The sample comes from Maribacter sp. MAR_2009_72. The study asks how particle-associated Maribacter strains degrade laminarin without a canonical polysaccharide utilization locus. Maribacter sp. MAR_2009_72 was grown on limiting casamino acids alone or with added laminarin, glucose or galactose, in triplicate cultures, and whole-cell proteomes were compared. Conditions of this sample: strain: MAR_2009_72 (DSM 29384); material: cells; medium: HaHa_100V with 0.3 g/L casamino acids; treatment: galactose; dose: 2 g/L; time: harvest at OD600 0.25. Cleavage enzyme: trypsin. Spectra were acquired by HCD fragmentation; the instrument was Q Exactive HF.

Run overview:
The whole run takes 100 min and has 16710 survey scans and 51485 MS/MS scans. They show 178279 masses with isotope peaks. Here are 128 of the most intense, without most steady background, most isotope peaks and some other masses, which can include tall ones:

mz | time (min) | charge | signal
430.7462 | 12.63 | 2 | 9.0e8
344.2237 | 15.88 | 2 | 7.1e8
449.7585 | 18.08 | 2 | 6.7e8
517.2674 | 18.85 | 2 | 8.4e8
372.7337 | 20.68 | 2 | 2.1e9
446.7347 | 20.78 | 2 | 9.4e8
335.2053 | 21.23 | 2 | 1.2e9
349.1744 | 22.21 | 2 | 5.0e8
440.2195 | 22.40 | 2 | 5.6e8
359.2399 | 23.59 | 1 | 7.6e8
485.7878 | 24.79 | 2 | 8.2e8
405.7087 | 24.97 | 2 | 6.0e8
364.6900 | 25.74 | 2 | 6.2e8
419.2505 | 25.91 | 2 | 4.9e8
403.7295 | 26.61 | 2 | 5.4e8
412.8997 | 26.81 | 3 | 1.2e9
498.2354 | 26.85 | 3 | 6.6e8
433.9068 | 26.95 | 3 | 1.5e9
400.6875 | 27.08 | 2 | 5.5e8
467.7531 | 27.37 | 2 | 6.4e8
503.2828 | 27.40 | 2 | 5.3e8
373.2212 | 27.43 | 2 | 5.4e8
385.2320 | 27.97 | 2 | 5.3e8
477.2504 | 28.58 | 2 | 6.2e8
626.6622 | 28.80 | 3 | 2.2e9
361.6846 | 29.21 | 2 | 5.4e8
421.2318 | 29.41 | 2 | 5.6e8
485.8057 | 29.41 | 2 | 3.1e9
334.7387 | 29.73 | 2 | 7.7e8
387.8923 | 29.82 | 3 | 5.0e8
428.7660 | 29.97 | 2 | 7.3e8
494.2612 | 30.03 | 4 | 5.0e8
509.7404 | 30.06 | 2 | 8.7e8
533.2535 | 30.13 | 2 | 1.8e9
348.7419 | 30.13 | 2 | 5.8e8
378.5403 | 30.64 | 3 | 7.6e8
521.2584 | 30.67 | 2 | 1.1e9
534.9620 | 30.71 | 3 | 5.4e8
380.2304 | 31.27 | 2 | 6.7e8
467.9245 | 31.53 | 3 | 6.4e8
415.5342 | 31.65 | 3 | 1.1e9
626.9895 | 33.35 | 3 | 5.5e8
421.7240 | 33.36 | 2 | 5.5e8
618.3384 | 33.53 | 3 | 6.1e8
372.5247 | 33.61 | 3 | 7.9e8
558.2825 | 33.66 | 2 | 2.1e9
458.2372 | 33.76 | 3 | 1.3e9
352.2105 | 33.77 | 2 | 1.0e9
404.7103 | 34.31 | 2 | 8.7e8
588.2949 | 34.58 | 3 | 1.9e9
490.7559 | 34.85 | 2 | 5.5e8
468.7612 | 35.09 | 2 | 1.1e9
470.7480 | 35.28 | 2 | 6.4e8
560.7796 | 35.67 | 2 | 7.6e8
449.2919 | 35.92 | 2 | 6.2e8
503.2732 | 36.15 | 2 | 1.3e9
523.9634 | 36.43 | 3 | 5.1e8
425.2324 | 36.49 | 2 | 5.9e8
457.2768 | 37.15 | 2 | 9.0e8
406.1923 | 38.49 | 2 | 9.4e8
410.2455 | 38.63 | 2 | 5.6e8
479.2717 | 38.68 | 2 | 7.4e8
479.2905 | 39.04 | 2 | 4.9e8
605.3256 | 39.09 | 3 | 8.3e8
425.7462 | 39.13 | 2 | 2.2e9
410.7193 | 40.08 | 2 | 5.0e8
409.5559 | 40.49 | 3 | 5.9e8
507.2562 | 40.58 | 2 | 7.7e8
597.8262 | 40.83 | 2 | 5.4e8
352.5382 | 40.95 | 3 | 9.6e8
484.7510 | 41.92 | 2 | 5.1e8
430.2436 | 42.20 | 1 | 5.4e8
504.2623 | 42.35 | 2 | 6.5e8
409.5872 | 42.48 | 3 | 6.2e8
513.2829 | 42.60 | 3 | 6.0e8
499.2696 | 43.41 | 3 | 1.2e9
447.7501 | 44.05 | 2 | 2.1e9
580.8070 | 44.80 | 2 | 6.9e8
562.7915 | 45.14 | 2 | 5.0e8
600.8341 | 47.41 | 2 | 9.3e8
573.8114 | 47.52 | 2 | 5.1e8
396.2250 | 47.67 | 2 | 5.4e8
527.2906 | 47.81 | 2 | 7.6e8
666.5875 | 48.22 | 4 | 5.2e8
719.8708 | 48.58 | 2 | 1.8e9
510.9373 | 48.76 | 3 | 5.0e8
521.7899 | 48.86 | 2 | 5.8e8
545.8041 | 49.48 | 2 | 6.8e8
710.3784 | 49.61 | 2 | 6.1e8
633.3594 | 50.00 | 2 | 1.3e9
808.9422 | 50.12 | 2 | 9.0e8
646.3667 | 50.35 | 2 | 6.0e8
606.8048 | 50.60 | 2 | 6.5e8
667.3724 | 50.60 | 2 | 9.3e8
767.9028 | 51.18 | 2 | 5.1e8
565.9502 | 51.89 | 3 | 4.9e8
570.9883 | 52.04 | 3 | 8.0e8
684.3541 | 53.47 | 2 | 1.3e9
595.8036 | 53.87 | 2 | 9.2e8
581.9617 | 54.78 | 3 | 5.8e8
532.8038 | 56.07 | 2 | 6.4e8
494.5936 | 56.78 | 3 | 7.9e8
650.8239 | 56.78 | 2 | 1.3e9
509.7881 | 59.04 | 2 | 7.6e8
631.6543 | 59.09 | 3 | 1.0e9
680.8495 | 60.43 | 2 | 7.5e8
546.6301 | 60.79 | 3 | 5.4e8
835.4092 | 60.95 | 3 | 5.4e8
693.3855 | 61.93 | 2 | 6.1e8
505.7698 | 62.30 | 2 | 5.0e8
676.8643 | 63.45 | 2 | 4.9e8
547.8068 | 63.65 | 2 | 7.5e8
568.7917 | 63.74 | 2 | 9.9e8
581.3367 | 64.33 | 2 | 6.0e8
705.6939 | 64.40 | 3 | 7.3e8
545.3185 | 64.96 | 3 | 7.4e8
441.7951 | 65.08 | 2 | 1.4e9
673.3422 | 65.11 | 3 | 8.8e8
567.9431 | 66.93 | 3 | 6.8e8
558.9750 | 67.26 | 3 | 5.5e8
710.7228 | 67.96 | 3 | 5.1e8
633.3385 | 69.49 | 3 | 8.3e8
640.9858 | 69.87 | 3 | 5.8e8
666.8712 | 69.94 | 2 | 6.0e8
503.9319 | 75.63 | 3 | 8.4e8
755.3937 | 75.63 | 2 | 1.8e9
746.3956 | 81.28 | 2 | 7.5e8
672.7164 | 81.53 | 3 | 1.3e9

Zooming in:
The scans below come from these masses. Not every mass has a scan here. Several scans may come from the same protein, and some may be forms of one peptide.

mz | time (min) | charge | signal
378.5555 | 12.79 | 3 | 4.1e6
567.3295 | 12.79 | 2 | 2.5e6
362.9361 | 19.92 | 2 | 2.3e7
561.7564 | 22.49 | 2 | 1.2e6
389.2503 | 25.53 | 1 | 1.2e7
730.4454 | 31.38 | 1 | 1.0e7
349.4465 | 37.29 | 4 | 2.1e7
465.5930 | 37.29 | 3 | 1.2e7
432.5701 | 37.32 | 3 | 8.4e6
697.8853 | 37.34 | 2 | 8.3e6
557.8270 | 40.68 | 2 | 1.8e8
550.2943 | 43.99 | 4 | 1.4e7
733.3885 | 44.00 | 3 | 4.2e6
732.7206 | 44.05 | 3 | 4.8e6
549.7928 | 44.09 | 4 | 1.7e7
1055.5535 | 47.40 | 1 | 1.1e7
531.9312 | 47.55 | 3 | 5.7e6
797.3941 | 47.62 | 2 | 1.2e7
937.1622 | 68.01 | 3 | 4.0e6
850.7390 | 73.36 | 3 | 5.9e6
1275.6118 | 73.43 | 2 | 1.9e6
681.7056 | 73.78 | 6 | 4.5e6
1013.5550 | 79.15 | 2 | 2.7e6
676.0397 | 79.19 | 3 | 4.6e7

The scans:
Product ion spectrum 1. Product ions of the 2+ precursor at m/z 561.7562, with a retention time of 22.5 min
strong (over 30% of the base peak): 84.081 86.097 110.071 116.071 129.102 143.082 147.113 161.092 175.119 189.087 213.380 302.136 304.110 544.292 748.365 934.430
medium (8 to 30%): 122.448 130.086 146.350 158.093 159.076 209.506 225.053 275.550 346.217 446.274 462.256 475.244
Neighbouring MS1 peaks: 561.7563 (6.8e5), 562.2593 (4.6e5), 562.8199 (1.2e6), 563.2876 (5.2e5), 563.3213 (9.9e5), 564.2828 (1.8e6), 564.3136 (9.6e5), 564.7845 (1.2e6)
Candidates: {"STDAGETWQK": "good"}
Source protein: Sortilin N-terminal domain-containing protein (SAMN05192545_3237, A0ABY0UW91, Maribacter dokdonensis)
What each peak is: 129.102 y(1)-H2O+, 84.081 immonium K-NH3, 748.365 y(6)+, 147.113 y(1)+, 189.087 b(2)+, 544.292 y(4)-H2O+, 934.430 y(8)+, 161.092 a(2)+, 130.086 y(1)-NH3+

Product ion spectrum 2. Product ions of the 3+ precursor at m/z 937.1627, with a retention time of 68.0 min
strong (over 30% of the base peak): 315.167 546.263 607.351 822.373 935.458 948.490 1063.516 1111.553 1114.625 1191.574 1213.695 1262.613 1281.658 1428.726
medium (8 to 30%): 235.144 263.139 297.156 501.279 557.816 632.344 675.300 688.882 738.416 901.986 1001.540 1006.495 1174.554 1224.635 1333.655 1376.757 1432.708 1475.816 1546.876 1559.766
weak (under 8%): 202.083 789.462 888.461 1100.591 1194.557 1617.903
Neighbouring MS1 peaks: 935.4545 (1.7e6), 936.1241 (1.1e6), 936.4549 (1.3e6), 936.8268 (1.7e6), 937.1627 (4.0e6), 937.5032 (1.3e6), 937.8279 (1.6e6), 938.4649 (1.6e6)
Candidates: {"IIIHPTNPDIVYVAAQGALFEGNAER with an M+1 precursor": "firm"}
Source protein: Sortilin N-terminal domain-containing protein (SAMN05192545_3237, A0ABY0UW91, Maribacter dokdonensis)
What each peak is: 1063.516 y(10)+, 1213.695 b(11)+, 822.373 y(7)+, 1114.625 b(10)+, 546.263 y(5)+, 935.458 y(8)+, 607.351 b(11)++, 1262.613 y(12)+, 1191.574 y(11)+, 1001.540 b(9)+, 675.300 y(6)+, 557.816 b(10)++, 1333.655 y(13)+, 1006.495 y(9)+, 1376.757 b(12)+, 688.882 b(12)++, 738.416 b(13)++, 501.279 b(9)++, 235.144 internal-VY-CO, 1174.554 y(11)-NH3+, 263.139 internal-VY, 901.986 b(17)++, 1475.816 b(13)+, 1432.708 y(14)+, 1546.876 b(14)+, 789.462 b(7)+, 1617.903 b(15)+

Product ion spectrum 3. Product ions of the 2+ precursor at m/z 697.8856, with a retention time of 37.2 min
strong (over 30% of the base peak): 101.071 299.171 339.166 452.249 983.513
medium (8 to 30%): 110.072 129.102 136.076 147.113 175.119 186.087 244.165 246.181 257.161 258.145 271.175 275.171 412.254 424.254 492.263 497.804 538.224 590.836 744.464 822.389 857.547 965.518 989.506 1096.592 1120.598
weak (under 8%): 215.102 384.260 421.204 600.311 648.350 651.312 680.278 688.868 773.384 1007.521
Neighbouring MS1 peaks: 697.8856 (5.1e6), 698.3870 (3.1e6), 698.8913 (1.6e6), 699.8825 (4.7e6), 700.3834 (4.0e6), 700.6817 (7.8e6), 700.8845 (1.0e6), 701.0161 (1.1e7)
Candidates: {"VDADHIDKLIQK": "firm"}
Source protein: Molecular chaperone HtpG (CJ263_14560, A0A223V7Y8, Maribacter cobaltidurans)
What each peak is: 101.071 immonium Q, 129.102 y(1)-H2O+, 497.804 y(8)++, 258.145 a(3)+, 147.113 y(1)+, 590.836 y(10)++, 110.072 immonium H, 257.161 y(2)-H2O+, 275.171 y(2)+, 744.464 y(6)+, 538.224 b(5)+, 1120.598 b(10)+, 857.547 y(7)+, 989.506 b(9)-H2O+, 651.312 b(6)+, 1007.521 b(9)+, 215.102 b(2)+, 648.350 y(11)++, 688.868 prec-H2O++

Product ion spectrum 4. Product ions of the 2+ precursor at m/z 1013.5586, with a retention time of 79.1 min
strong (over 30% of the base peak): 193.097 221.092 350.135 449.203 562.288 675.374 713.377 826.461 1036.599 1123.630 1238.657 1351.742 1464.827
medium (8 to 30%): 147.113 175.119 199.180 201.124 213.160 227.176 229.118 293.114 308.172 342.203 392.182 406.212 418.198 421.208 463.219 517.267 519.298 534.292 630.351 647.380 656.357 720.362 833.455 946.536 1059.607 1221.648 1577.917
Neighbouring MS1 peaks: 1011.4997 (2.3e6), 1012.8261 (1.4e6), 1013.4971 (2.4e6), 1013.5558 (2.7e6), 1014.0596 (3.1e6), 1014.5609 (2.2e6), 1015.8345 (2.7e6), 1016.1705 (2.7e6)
Candidates: {"GYEVLLLDSPIIGHLMQK": "firm"}
Source protein: Molecular chaperone HtpG (CJ263_14560, A0A223V7Y8, Maribacter cobaltidurans)
What each peak is: 350.135 b(3)+, 1238.657 y(11)+, 1351.742 y(12)+, 1123.630 y(10)+, 1036.599 y(9)+, 713.377 y(6)+, 221.092 b(2)+, 449.203 b(4)+, 562.288 b(5)+, 1464.827 y(13)+, 193.097 a(2)+, 675.374 b(6)+, 826.461 y(7)+, 534.292 a(5)+, 1577.917 y(14)+, 656.357 y(5)+, 406.212 y(3)+, 519.298 y(4)+, 647.380 a(6)+, 421.208 a(4)+, 342.203 internal-EVL, 229.118 internal-EV, 199.180 internal-LL-CO, 227.176 internal-LL, 392.182 internal-YEV, 213.160 internal-VL, 201.124 internal-EV-CO, 147.113 y(1)+, 293.114 internal-YE, 308.172 internal-IGH

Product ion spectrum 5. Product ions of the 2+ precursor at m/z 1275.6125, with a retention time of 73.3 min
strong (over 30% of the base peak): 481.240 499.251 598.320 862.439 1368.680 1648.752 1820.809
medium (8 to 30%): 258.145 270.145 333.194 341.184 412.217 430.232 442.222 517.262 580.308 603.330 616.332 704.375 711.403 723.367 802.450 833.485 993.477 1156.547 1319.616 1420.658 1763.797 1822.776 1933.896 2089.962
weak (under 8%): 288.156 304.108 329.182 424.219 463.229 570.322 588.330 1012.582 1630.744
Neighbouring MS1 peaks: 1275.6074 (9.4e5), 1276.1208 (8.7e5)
Candidates: {"SVTATGVIGDPMTYYMGTTGGGVWK with an M+1 precursor": "firm"}
Source protein: Sortilin N-terminal domain-containing protein (SAMN05192545_3237, A0ABY0UW91, Maribacter dokdonensis)
What each peak is: 1648.752 y(15)+, 1820.809 y(17)+, 598.320 b(7)-H2O+, 499.251 b(6)-H2O+, 862.439 y(9)+, 1933.896 y(18)+, 1156.547 y(11)+, 993.477 y(10)+, 616.332 b(7)+, 704.375 y(7)+, 1763.797 y(16)+, 341.184 b(4)-H2O+, 1319.616 y(12)+, 603.330 y(6)+, 1420.658 y(13)+, 270.145 b(3)-H2O+, 517.262 b(6)+, 333.194 y(2)+, 711.403 b(8)-H2O+, 442.222 b(5)-H2O+, 258.145 internal-TGV, 2089.962 y(20)+, 1630.744 y(15)-H2O+, 329.182 internal-ATGV, 288.156 b(3)+

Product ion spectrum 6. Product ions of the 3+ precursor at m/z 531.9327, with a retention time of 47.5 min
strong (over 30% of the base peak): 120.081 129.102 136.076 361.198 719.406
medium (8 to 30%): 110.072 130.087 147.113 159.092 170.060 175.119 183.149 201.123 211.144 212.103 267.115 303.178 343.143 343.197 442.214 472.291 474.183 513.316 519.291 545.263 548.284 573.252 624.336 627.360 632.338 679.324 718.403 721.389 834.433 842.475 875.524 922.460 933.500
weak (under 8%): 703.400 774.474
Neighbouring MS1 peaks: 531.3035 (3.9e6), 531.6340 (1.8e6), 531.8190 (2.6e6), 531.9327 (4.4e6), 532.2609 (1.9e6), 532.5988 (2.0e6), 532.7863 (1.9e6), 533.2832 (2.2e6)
Candidates: {"MPNMVVSGGPGSGLYK": "good"}
Source protein: a variant or close relative of Sortilin N-terminal domain-containing protein (SAMN05192545_3237, A0ABY0UW91, Maribacter dokdonensis)
What each peak is: 129.102 y(1)-H2O+, 136.076 immonium Y, 361.198 y(7)++, 624.336 y(6)+, 573.252 b(5)+, 721.389 y(7)+, 147.113 y(1)+, 343.143 b(3)+, 130.087 y(1)-NH3+, 474.183 b(4)+, 922.460 y(10)+, 343.197 internal-VVSG, 442.214 internal-PNMV, 212.103 internal-GGP

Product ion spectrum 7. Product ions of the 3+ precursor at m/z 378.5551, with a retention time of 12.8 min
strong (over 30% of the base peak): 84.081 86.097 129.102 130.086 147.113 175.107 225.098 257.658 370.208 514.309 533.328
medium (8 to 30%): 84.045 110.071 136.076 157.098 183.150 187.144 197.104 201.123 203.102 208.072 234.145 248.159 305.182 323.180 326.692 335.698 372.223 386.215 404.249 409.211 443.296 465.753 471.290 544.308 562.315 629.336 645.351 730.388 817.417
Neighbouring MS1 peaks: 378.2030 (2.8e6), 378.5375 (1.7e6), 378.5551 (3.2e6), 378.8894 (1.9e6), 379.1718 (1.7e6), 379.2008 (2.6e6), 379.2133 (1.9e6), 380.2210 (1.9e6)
Candidates: {"KVSGVTGTVGTK": "firm"}
What each peak is: 84.081 immonium K-NH3, 147.113 y(1)+, 129.102 y(1)-H2O+, 130.086 y(1)-NH3+, 562.315 y(6)+, 305.182 y(3)+, 372.223 b(4)+, 471.290 b(5)+, 248.159 y(2)+, 404.249 y(4)+, 443.296 a(5)+, 544.308 y(6)-H2O+, 323.180 y(7)-H2O++, 645.351 y(7)-H2O+

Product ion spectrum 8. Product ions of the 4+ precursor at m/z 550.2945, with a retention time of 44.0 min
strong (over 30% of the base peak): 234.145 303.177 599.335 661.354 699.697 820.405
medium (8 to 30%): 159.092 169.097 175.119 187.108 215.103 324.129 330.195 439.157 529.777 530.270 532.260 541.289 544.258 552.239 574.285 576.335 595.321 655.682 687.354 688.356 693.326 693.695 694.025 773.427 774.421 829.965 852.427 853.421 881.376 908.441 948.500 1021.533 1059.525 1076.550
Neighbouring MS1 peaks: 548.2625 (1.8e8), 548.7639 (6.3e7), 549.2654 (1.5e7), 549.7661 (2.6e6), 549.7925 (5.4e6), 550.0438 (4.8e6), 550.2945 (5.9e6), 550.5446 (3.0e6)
Candidates: {"VDADHIDKLIQKEDTQISK with an M+2 precursor": "firm"}
Source protein: Molecular chaperone HtpG (CJ263_14560, A0A223V7Y8, Maribacter cobaltidurans)
What each peak is: 699.697 y(18)+++, 234.145 y(2)+, 661.354 y(17)+++, 820.405 y(7)+, 599.335 y(15)+++, 948.500 y(8)+, 215.103 b(2)+, 187.108 a(2)+, 576.335 y(5)+, 530.270 y(9)-NH3++, 773.427 y(13)++, 829.965 y(14)++, 439.157 internal-DADH, 852.427 b(15)-H2O++, 1076.550 y(9)+, 529.777 y(9)-H2O++, 595.321 y(10)++, 1059.525 y(9)-NH3+, 324.129 internal-ADH

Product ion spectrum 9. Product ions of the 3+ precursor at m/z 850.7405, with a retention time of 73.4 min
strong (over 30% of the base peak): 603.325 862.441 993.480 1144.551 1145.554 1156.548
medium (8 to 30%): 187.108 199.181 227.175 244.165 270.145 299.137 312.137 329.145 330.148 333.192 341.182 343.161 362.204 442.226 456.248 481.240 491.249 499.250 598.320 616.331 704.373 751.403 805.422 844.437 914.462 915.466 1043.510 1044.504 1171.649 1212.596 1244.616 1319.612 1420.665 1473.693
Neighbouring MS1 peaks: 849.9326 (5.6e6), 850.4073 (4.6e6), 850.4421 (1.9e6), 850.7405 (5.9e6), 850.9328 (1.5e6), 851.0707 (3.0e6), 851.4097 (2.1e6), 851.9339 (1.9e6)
Candidates: {"SVTATGVIGDPMTYYMGTTGGGVWK with an M+1 precursor": "good"}
Source protein: Sortilin N-terminal domain-containing protein (SAMN05192545_3237, A0ABY0UW91, Maribacter dokdonensis)
What each peak is: 862.441 y(9)+, 993.480 y(10)+, 1156.548 y(11)+, 603.325 y(6)+, 333.192 y(2)+, 704.373 y(7)+, 598.320 b(7)-H2O+, 805.422 y(8)+, 442.226 b(5)-H2O+, 1319.612 y(12)+, 312.137 internal-PMT-H2O, 499.250 b(6)-H2O+, 616.331 b(7)+, 341.182 b(4)-H2O+, 187.108 b(2)+, 330.148 internal-PMT, 1420.665 y(13)+, 270.145 b(3)-H2O+, 844.437 y(9)-H2O+, 1212.596 b(13)-H2O+

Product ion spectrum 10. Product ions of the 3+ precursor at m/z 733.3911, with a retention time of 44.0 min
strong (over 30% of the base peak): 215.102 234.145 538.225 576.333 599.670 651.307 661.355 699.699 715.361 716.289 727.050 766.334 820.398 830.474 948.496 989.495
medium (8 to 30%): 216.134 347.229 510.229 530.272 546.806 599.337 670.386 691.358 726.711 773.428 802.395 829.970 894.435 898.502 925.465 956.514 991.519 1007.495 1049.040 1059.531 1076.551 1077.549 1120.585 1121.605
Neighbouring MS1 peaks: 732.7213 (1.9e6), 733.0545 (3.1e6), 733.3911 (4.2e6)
Candidates: {"VDADHIDKLIQKEDTQISK with an M+2 precursor": "firm"}
Source protein: Molecular chaperone HtpG (CJ263_14560, A0A223V7Y8, Maribacter cobaltidurans)
What each peak is: 234.145 y(2)+, 948.496 y(8)+, 820.398 y(7)+, 727.050 prec-NH3+++, 215.102 b(2)+, 661.355 y(17)+++, 538.225 b(5)+, 576.333 y(5)+, 699.699 y(18)+++, 651.307 b(6)+, 766.334 b(7)+, 830.474 y(14)++ M+1, 989.495 b(9)-H2O+, 530.272 y(9)-NH3++, 1120.585 b(10)+, 894.435 b(8)+, 691.358 y(6)+, 1059.531 y(9)-NH3+, 829.970 y(14)++, 898.502 y(15)++, 773.428 y(13)++, 347.229 y(3)+, 1077.549 y(9)+ M+1, 216.134 y(2)-H2O+, 1076.551 y(9)+, 510.229 a(5)+, 925.465 b(16)++, 726.711 prec-H2O+++, 802.395 y(7)-H2O+, 991.519 y(17)++, 1049.040 y(18)++

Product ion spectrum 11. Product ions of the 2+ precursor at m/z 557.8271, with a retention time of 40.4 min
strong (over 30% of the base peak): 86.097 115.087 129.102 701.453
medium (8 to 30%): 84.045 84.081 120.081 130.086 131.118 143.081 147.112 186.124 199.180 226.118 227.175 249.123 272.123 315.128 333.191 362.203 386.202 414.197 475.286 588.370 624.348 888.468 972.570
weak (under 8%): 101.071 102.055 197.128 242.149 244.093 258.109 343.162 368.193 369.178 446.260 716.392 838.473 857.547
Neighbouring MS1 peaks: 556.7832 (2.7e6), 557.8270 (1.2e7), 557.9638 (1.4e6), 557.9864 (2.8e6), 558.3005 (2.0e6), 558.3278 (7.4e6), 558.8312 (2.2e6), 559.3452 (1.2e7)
Candidates: {"LINQSLDLAK": "good"}
Source protein: Molecular chaperone HtpG (CJ263_14560, A0A223V7Y8, Maribacter cobaltidurans)
What each peak is: 86.097 immonium L/I, 129.102 y(1)-H2O+, 199.180 a(2)+, 84.081 immonium K-NH3, 888.468 y(8)+, 147.112 y(1)+, 130.086 y(1)-NH3+, 227.175 b(2)+, 84.045 immonium Q-NH3, 446.260 y(4)+, 101.071 immonium Q

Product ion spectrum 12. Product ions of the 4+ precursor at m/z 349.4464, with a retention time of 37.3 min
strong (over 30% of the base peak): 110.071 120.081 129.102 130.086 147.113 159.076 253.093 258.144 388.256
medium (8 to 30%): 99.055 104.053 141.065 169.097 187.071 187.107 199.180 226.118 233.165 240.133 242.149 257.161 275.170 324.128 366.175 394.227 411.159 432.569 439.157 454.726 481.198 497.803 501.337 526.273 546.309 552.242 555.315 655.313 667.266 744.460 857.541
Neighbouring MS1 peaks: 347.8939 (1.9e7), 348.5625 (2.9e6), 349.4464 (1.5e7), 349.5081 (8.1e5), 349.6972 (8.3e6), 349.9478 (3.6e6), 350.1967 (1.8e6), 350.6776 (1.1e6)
The same neutral mass as scan 3, at another charge and at about the same time. Shared peaks include that scan's y(1)+, y(2)+, y(6)+, y(7)+ and y(8)++.
Candidates: {"VDADHIDKLIQK": "firm"}
Source protein: Molecular chaperone HtpG (CJ263_14560, A0A223V7Y8, Maribacter cobaltidurans)
What each peak is: 129.102 y(1)-H2O+, 110.071 immonium H, 258.144 a(3)+, 147.113 y(1)+, 130.086 y(1)-NH3+, 388.256 y(3)+, 501.337 y(4)+, 555.315 y(9)++, 275.170 y(2)+, 257.161 y(2)-H2O+, 439.157 internal-DADH, 497.803 y(8)++, 744.460 y(6)+, 857.541 y(7)+, 394.227 y(10)+++, 324.128 internal-ADH, 432.569 y(11)+++, 366.175 internal-DHI, 187.107 a(2)+, 546.309 y(9)-H2O++

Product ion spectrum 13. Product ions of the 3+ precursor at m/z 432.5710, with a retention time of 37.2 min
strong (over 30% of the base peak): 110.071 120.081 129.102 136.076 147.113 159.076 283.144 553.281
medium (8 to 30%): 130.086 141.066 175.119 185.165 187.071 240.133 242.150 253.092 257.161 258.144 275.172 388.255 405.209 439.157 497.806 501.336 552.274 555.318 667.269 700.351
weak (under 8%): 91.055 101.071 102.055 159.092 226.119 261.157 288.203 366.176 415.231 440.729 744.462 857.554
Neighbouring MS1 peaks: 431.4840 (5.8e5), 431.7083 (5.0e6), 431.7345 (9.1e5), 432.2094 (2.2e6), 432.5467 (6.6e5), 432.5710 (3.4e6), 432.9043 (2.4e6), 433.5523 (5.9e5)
Against scan 12, this peptide measures about 99.07 Da lighter. The peaks in common include that scan's y(1)+, y(2)+, y(3)+, y(4)+, y(6)+, y(7)+, y(8)++ and y(9)++.
Candidates: {"DADHIDKLIQK": "firm"}
Source protein: Molecular chaperone HtpG (CJ263_14560, A0A223V7Y8, Maribacter cobaltidurans)
What each peak is: 129.102 y(1)-H2O+, 159.076 a(2)+, 147.113 y(1)+, 110.071 immonium H, 130.086 y(1)-NH3+, 388.255 y(3)+, 258.144 y(2)-NH3+, 187.071 b(2)+, 275.172 y(2)+, 257.161 y(2)-H2O+, 497.806 y(8)++, 439.157 b(4)+, 555.318 y(9)++, 501.336 y(4)+, 667.269 b(6)+, 744.462 y(6)+, 366.176 internal-DHI, 857.554 y(7)+, 101.071 immonium Q

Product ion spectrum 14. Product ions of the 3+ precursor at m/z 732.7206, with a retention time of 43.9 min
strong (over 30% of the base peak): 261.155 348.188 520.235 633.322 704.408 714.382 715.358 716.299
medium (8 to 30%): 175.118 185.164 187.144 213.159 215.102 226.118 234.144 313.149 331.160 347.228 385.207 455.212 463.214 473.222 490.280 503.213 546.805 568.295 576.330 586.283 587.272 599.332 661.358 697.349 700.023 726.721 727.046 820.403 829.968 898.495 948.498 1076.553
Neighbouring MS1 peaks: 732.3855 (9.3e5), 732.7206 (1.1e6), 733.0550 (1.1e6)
Compared with scan 3, the neutral mass is about 801.38 Da heavier. The peaks in common include scan 3's b(2)+. Shifted by that mass, divided by the ion's charge: scan 3's y(1)+ to 948.498 (y(8)+ here), y(2)+ to 1076.553 (y(9)+ here), y(8)++ to 898.495 (y(15)++ here).
Candidates: {"VDADHIDKLIQKEDTQISK": "firm"}
Source protein: Molecular chaperone HtpG (CJ263_14560, A0A223V7Y8, Maribacter cobaltidurans)
What each peak is: 234.144 y(2)+, 820.403 y(7)+, 661.358 y(17)+++, 948.498 y(8)+, 727.046 prec-NH3+++, 576.330 y(5)+, 1076.553 y(9)+, 215.102 b(2)+, 347.228 y(3)+, 898.495 y(15)++, 726.721 prec-H2O+++, 829.968 y(14)++

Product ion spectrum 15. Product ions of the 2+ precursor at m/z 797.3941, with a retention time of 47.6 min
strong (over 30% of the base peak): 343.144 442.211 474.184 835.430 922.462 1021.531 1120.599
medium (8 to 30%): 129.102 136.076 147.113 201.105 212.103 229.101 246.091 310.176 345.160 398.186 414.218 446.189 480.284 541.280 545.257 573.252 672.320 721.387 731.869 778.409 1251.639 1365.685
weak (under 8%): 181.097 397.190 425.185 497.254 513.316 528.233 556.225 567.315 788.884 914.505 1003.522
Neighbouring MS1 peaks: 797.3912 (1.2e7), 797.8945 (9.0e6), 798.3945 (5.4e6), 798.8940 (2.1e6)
The same neutral mass as scan 6, in a different charge state and at about the same time. The peaks in common include that scan's b(3)+, b(4)+, b(5)+, y(1)+, y(7)+ and y(10)+.
Candidates: {"MPNMVVSGGPGSGLYK": "firm"}
Source protein: a variant or close relative of Sortilin N-terminal domain-containing protein (SAMN05192545_3237, A0ABY0UW91, Maribacter dokdonensis)
What each peak is: 1021.531 y(11)+, 922.462 y(10)+, 343.144 b(3)+, 1120.599 y(12)+, 835.430 y(9)+, 442.211 internal-PNMV, 474.184 b(4)+, 212.103 internal-PN, 573.252 b(5)+, 545.257 a(5)+, 721.387 y(7)+, 1251.639 y(13)+, 778.409 y(8)+, 446.189 a(4)+, 229.101 b(2)+, 1365.685 y(14)+, 541.280 internal-PNMVV, 310.176 y(2)+, 129.102 y(1)-H2O+, 480.284 y(4)+, 345.160 internal-NMV, 246.091 internal-NM, 672.320 b(6)+, 147.113 y(1)+, 201.105 a(2)+, 731.869 y(15)++, 136.076 immonium Y, 556.225 b(5)-NH3+, 567.315 y(5)+, 788.884 prec-NH3++, 1003.522 y(11)-H2O+

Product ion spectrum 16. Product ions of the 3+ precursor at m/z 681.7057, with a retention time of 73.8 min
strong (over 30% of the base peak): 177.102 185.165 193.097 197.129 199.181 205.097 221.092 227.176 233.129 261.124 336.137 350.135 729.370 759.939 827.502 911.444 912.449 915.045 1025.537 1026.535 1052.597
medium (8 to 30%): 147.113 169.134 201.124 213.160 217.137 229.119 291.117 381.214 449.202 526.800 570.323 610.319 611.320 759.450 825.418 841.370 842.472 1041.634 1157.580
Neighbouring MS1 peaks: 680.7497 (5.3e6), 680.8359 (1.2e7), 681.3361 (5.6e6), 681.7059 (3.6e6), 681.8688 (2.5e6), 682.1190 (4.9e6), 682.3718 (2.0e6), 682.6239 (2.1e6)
Candidates: {"GYEVLLLDSPIIGHLM(ox)QK with an M+1 precursor": "good"}
Source protein: Molecular chaperone HtpG (CJ263_14560, A0A223V7Y8, Maribacter cobaltidurans)
What each peak is: 193.097 a(2)+, 221.092 b(2)+, 350.135 b(3)+, 729.370 y(6)+, 1052.597 y(9)+, 570.323 y(10)++, 147.113 y(1)+, 526.800 y(9)++, 825.418 y(7)-NH3+, 449.202 b(4)+

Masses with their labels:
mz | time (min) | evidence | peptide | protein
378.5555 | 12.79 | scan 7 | KVSGVTGTVGTK | -
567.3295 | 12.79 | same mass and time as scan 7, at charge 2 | KVSGVTGTVGTK | -
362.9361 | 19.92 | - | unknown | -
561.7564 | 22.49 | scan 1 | STDAGETWQK | Sortilin N-terminal domain-containing protein (A0ABY0UW91)
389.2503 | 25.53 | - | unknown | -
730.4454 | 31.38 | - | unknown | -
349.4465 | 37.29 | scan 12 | VDADHIDKLIQK | Molecular chaperone HtpG (A0A223V7Y8)
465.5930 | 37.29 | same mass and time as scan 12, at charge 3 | VDADHIDKLIQK | Molecular chaperone HtpG (A0A223V7Y8)
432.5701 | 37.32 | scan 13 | DADHIDKLIQK | Molecular chaperone HtpG (A0A223V7Y8)
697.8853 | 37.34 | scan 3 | VDADHIDKLIQK | Molecular chaperone HtpG (A0A223V7Y8)
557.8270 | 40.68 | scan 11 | LINQSLDLAK | Molecular chaperone HtpG (A0A223V7Y8)
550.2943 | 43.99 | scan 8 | VDADHIDKLIQKEDTQISK with an M+2 precursor | Molecular chaperone HtpG (A0A223V7Y8)
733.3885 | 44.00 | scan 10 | VDADHIDKLIQKEDTQISK with an M+2 precursor | Molecular chaperone HtpG (A0A223V7Y8)
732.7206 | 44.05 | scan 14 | VDADHIDKLIQKEDTQISK | Molecular chaperone HtpG (A0A223V7Y8)
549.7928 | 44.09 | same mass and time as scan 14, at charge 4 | VDADHIDKLIQKEDTQISK | Molecular chaperone HtpG (A0A223V7Y8)
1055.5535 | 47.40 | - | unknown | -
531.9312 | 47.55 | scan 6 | MPNMVVSGGPGSGLYK | a variant or close relative of Sortilin N-terminal domain-containing protein (A0ABY0UW91)
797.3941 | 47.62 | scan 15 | MPNMVVSGGPGSGLYK | a variant or close relative of Sortilin N-terminal domain-containing protein (A0ABY0UW91)
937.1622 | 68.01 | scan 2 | IIIHPTNPDIVYVAAQGALFEGNAER with an M+1 precursor | Sortilin N-terminal domain-containing protein (A0ABY0UW91)
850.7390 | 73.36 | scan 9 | SVTATGVIGDPMTYYMGTTGGGVWK with an M+1 precursor | Sortilin N-terminal domain-containing protein (A0ABY0UW91)
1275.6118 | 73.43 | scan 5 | SVTATGVIGDPMTYYMGTTGGGVWK with an M+1 precursor | Sortilin N-terminal domain-containing protein (A0ABY0UW91)
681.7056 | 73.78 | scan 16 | GYEVLLLDSPIIGHLM(ox)QK with an M+1 precursor | Molecular chaperone HtpG (A0A223V7Y8)
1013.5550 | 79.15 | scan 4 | GYEVLLLDSPIIGHLMQK | Molecular chaperone HtpG (A0A223V7Y8)
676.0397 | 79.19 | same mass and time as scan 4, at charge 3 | GYEVLLLDSPIIGHLMQK | Molecular chaperone HtpG (A0A223V7Y8)

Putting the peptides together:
- Scans 1, 2, 5, 6, 9 and 15: 4 peptides of Sortilin N-terminal domain-containing protein (SAMN05192545_3237, A0ABY0UW91, Maribacter dokdonensis) or of its close relatives.
- Scans 3, 4, 8, 10, 11, 12, 13, 14 and 16: 5 peptides of Molecular chaperone HtpG (CJ263_14560, A0A223V7Y8, Maribacter cobaltidurans). These scans cover residues 454-471, 484-502 and 597-606 of its 629 residues.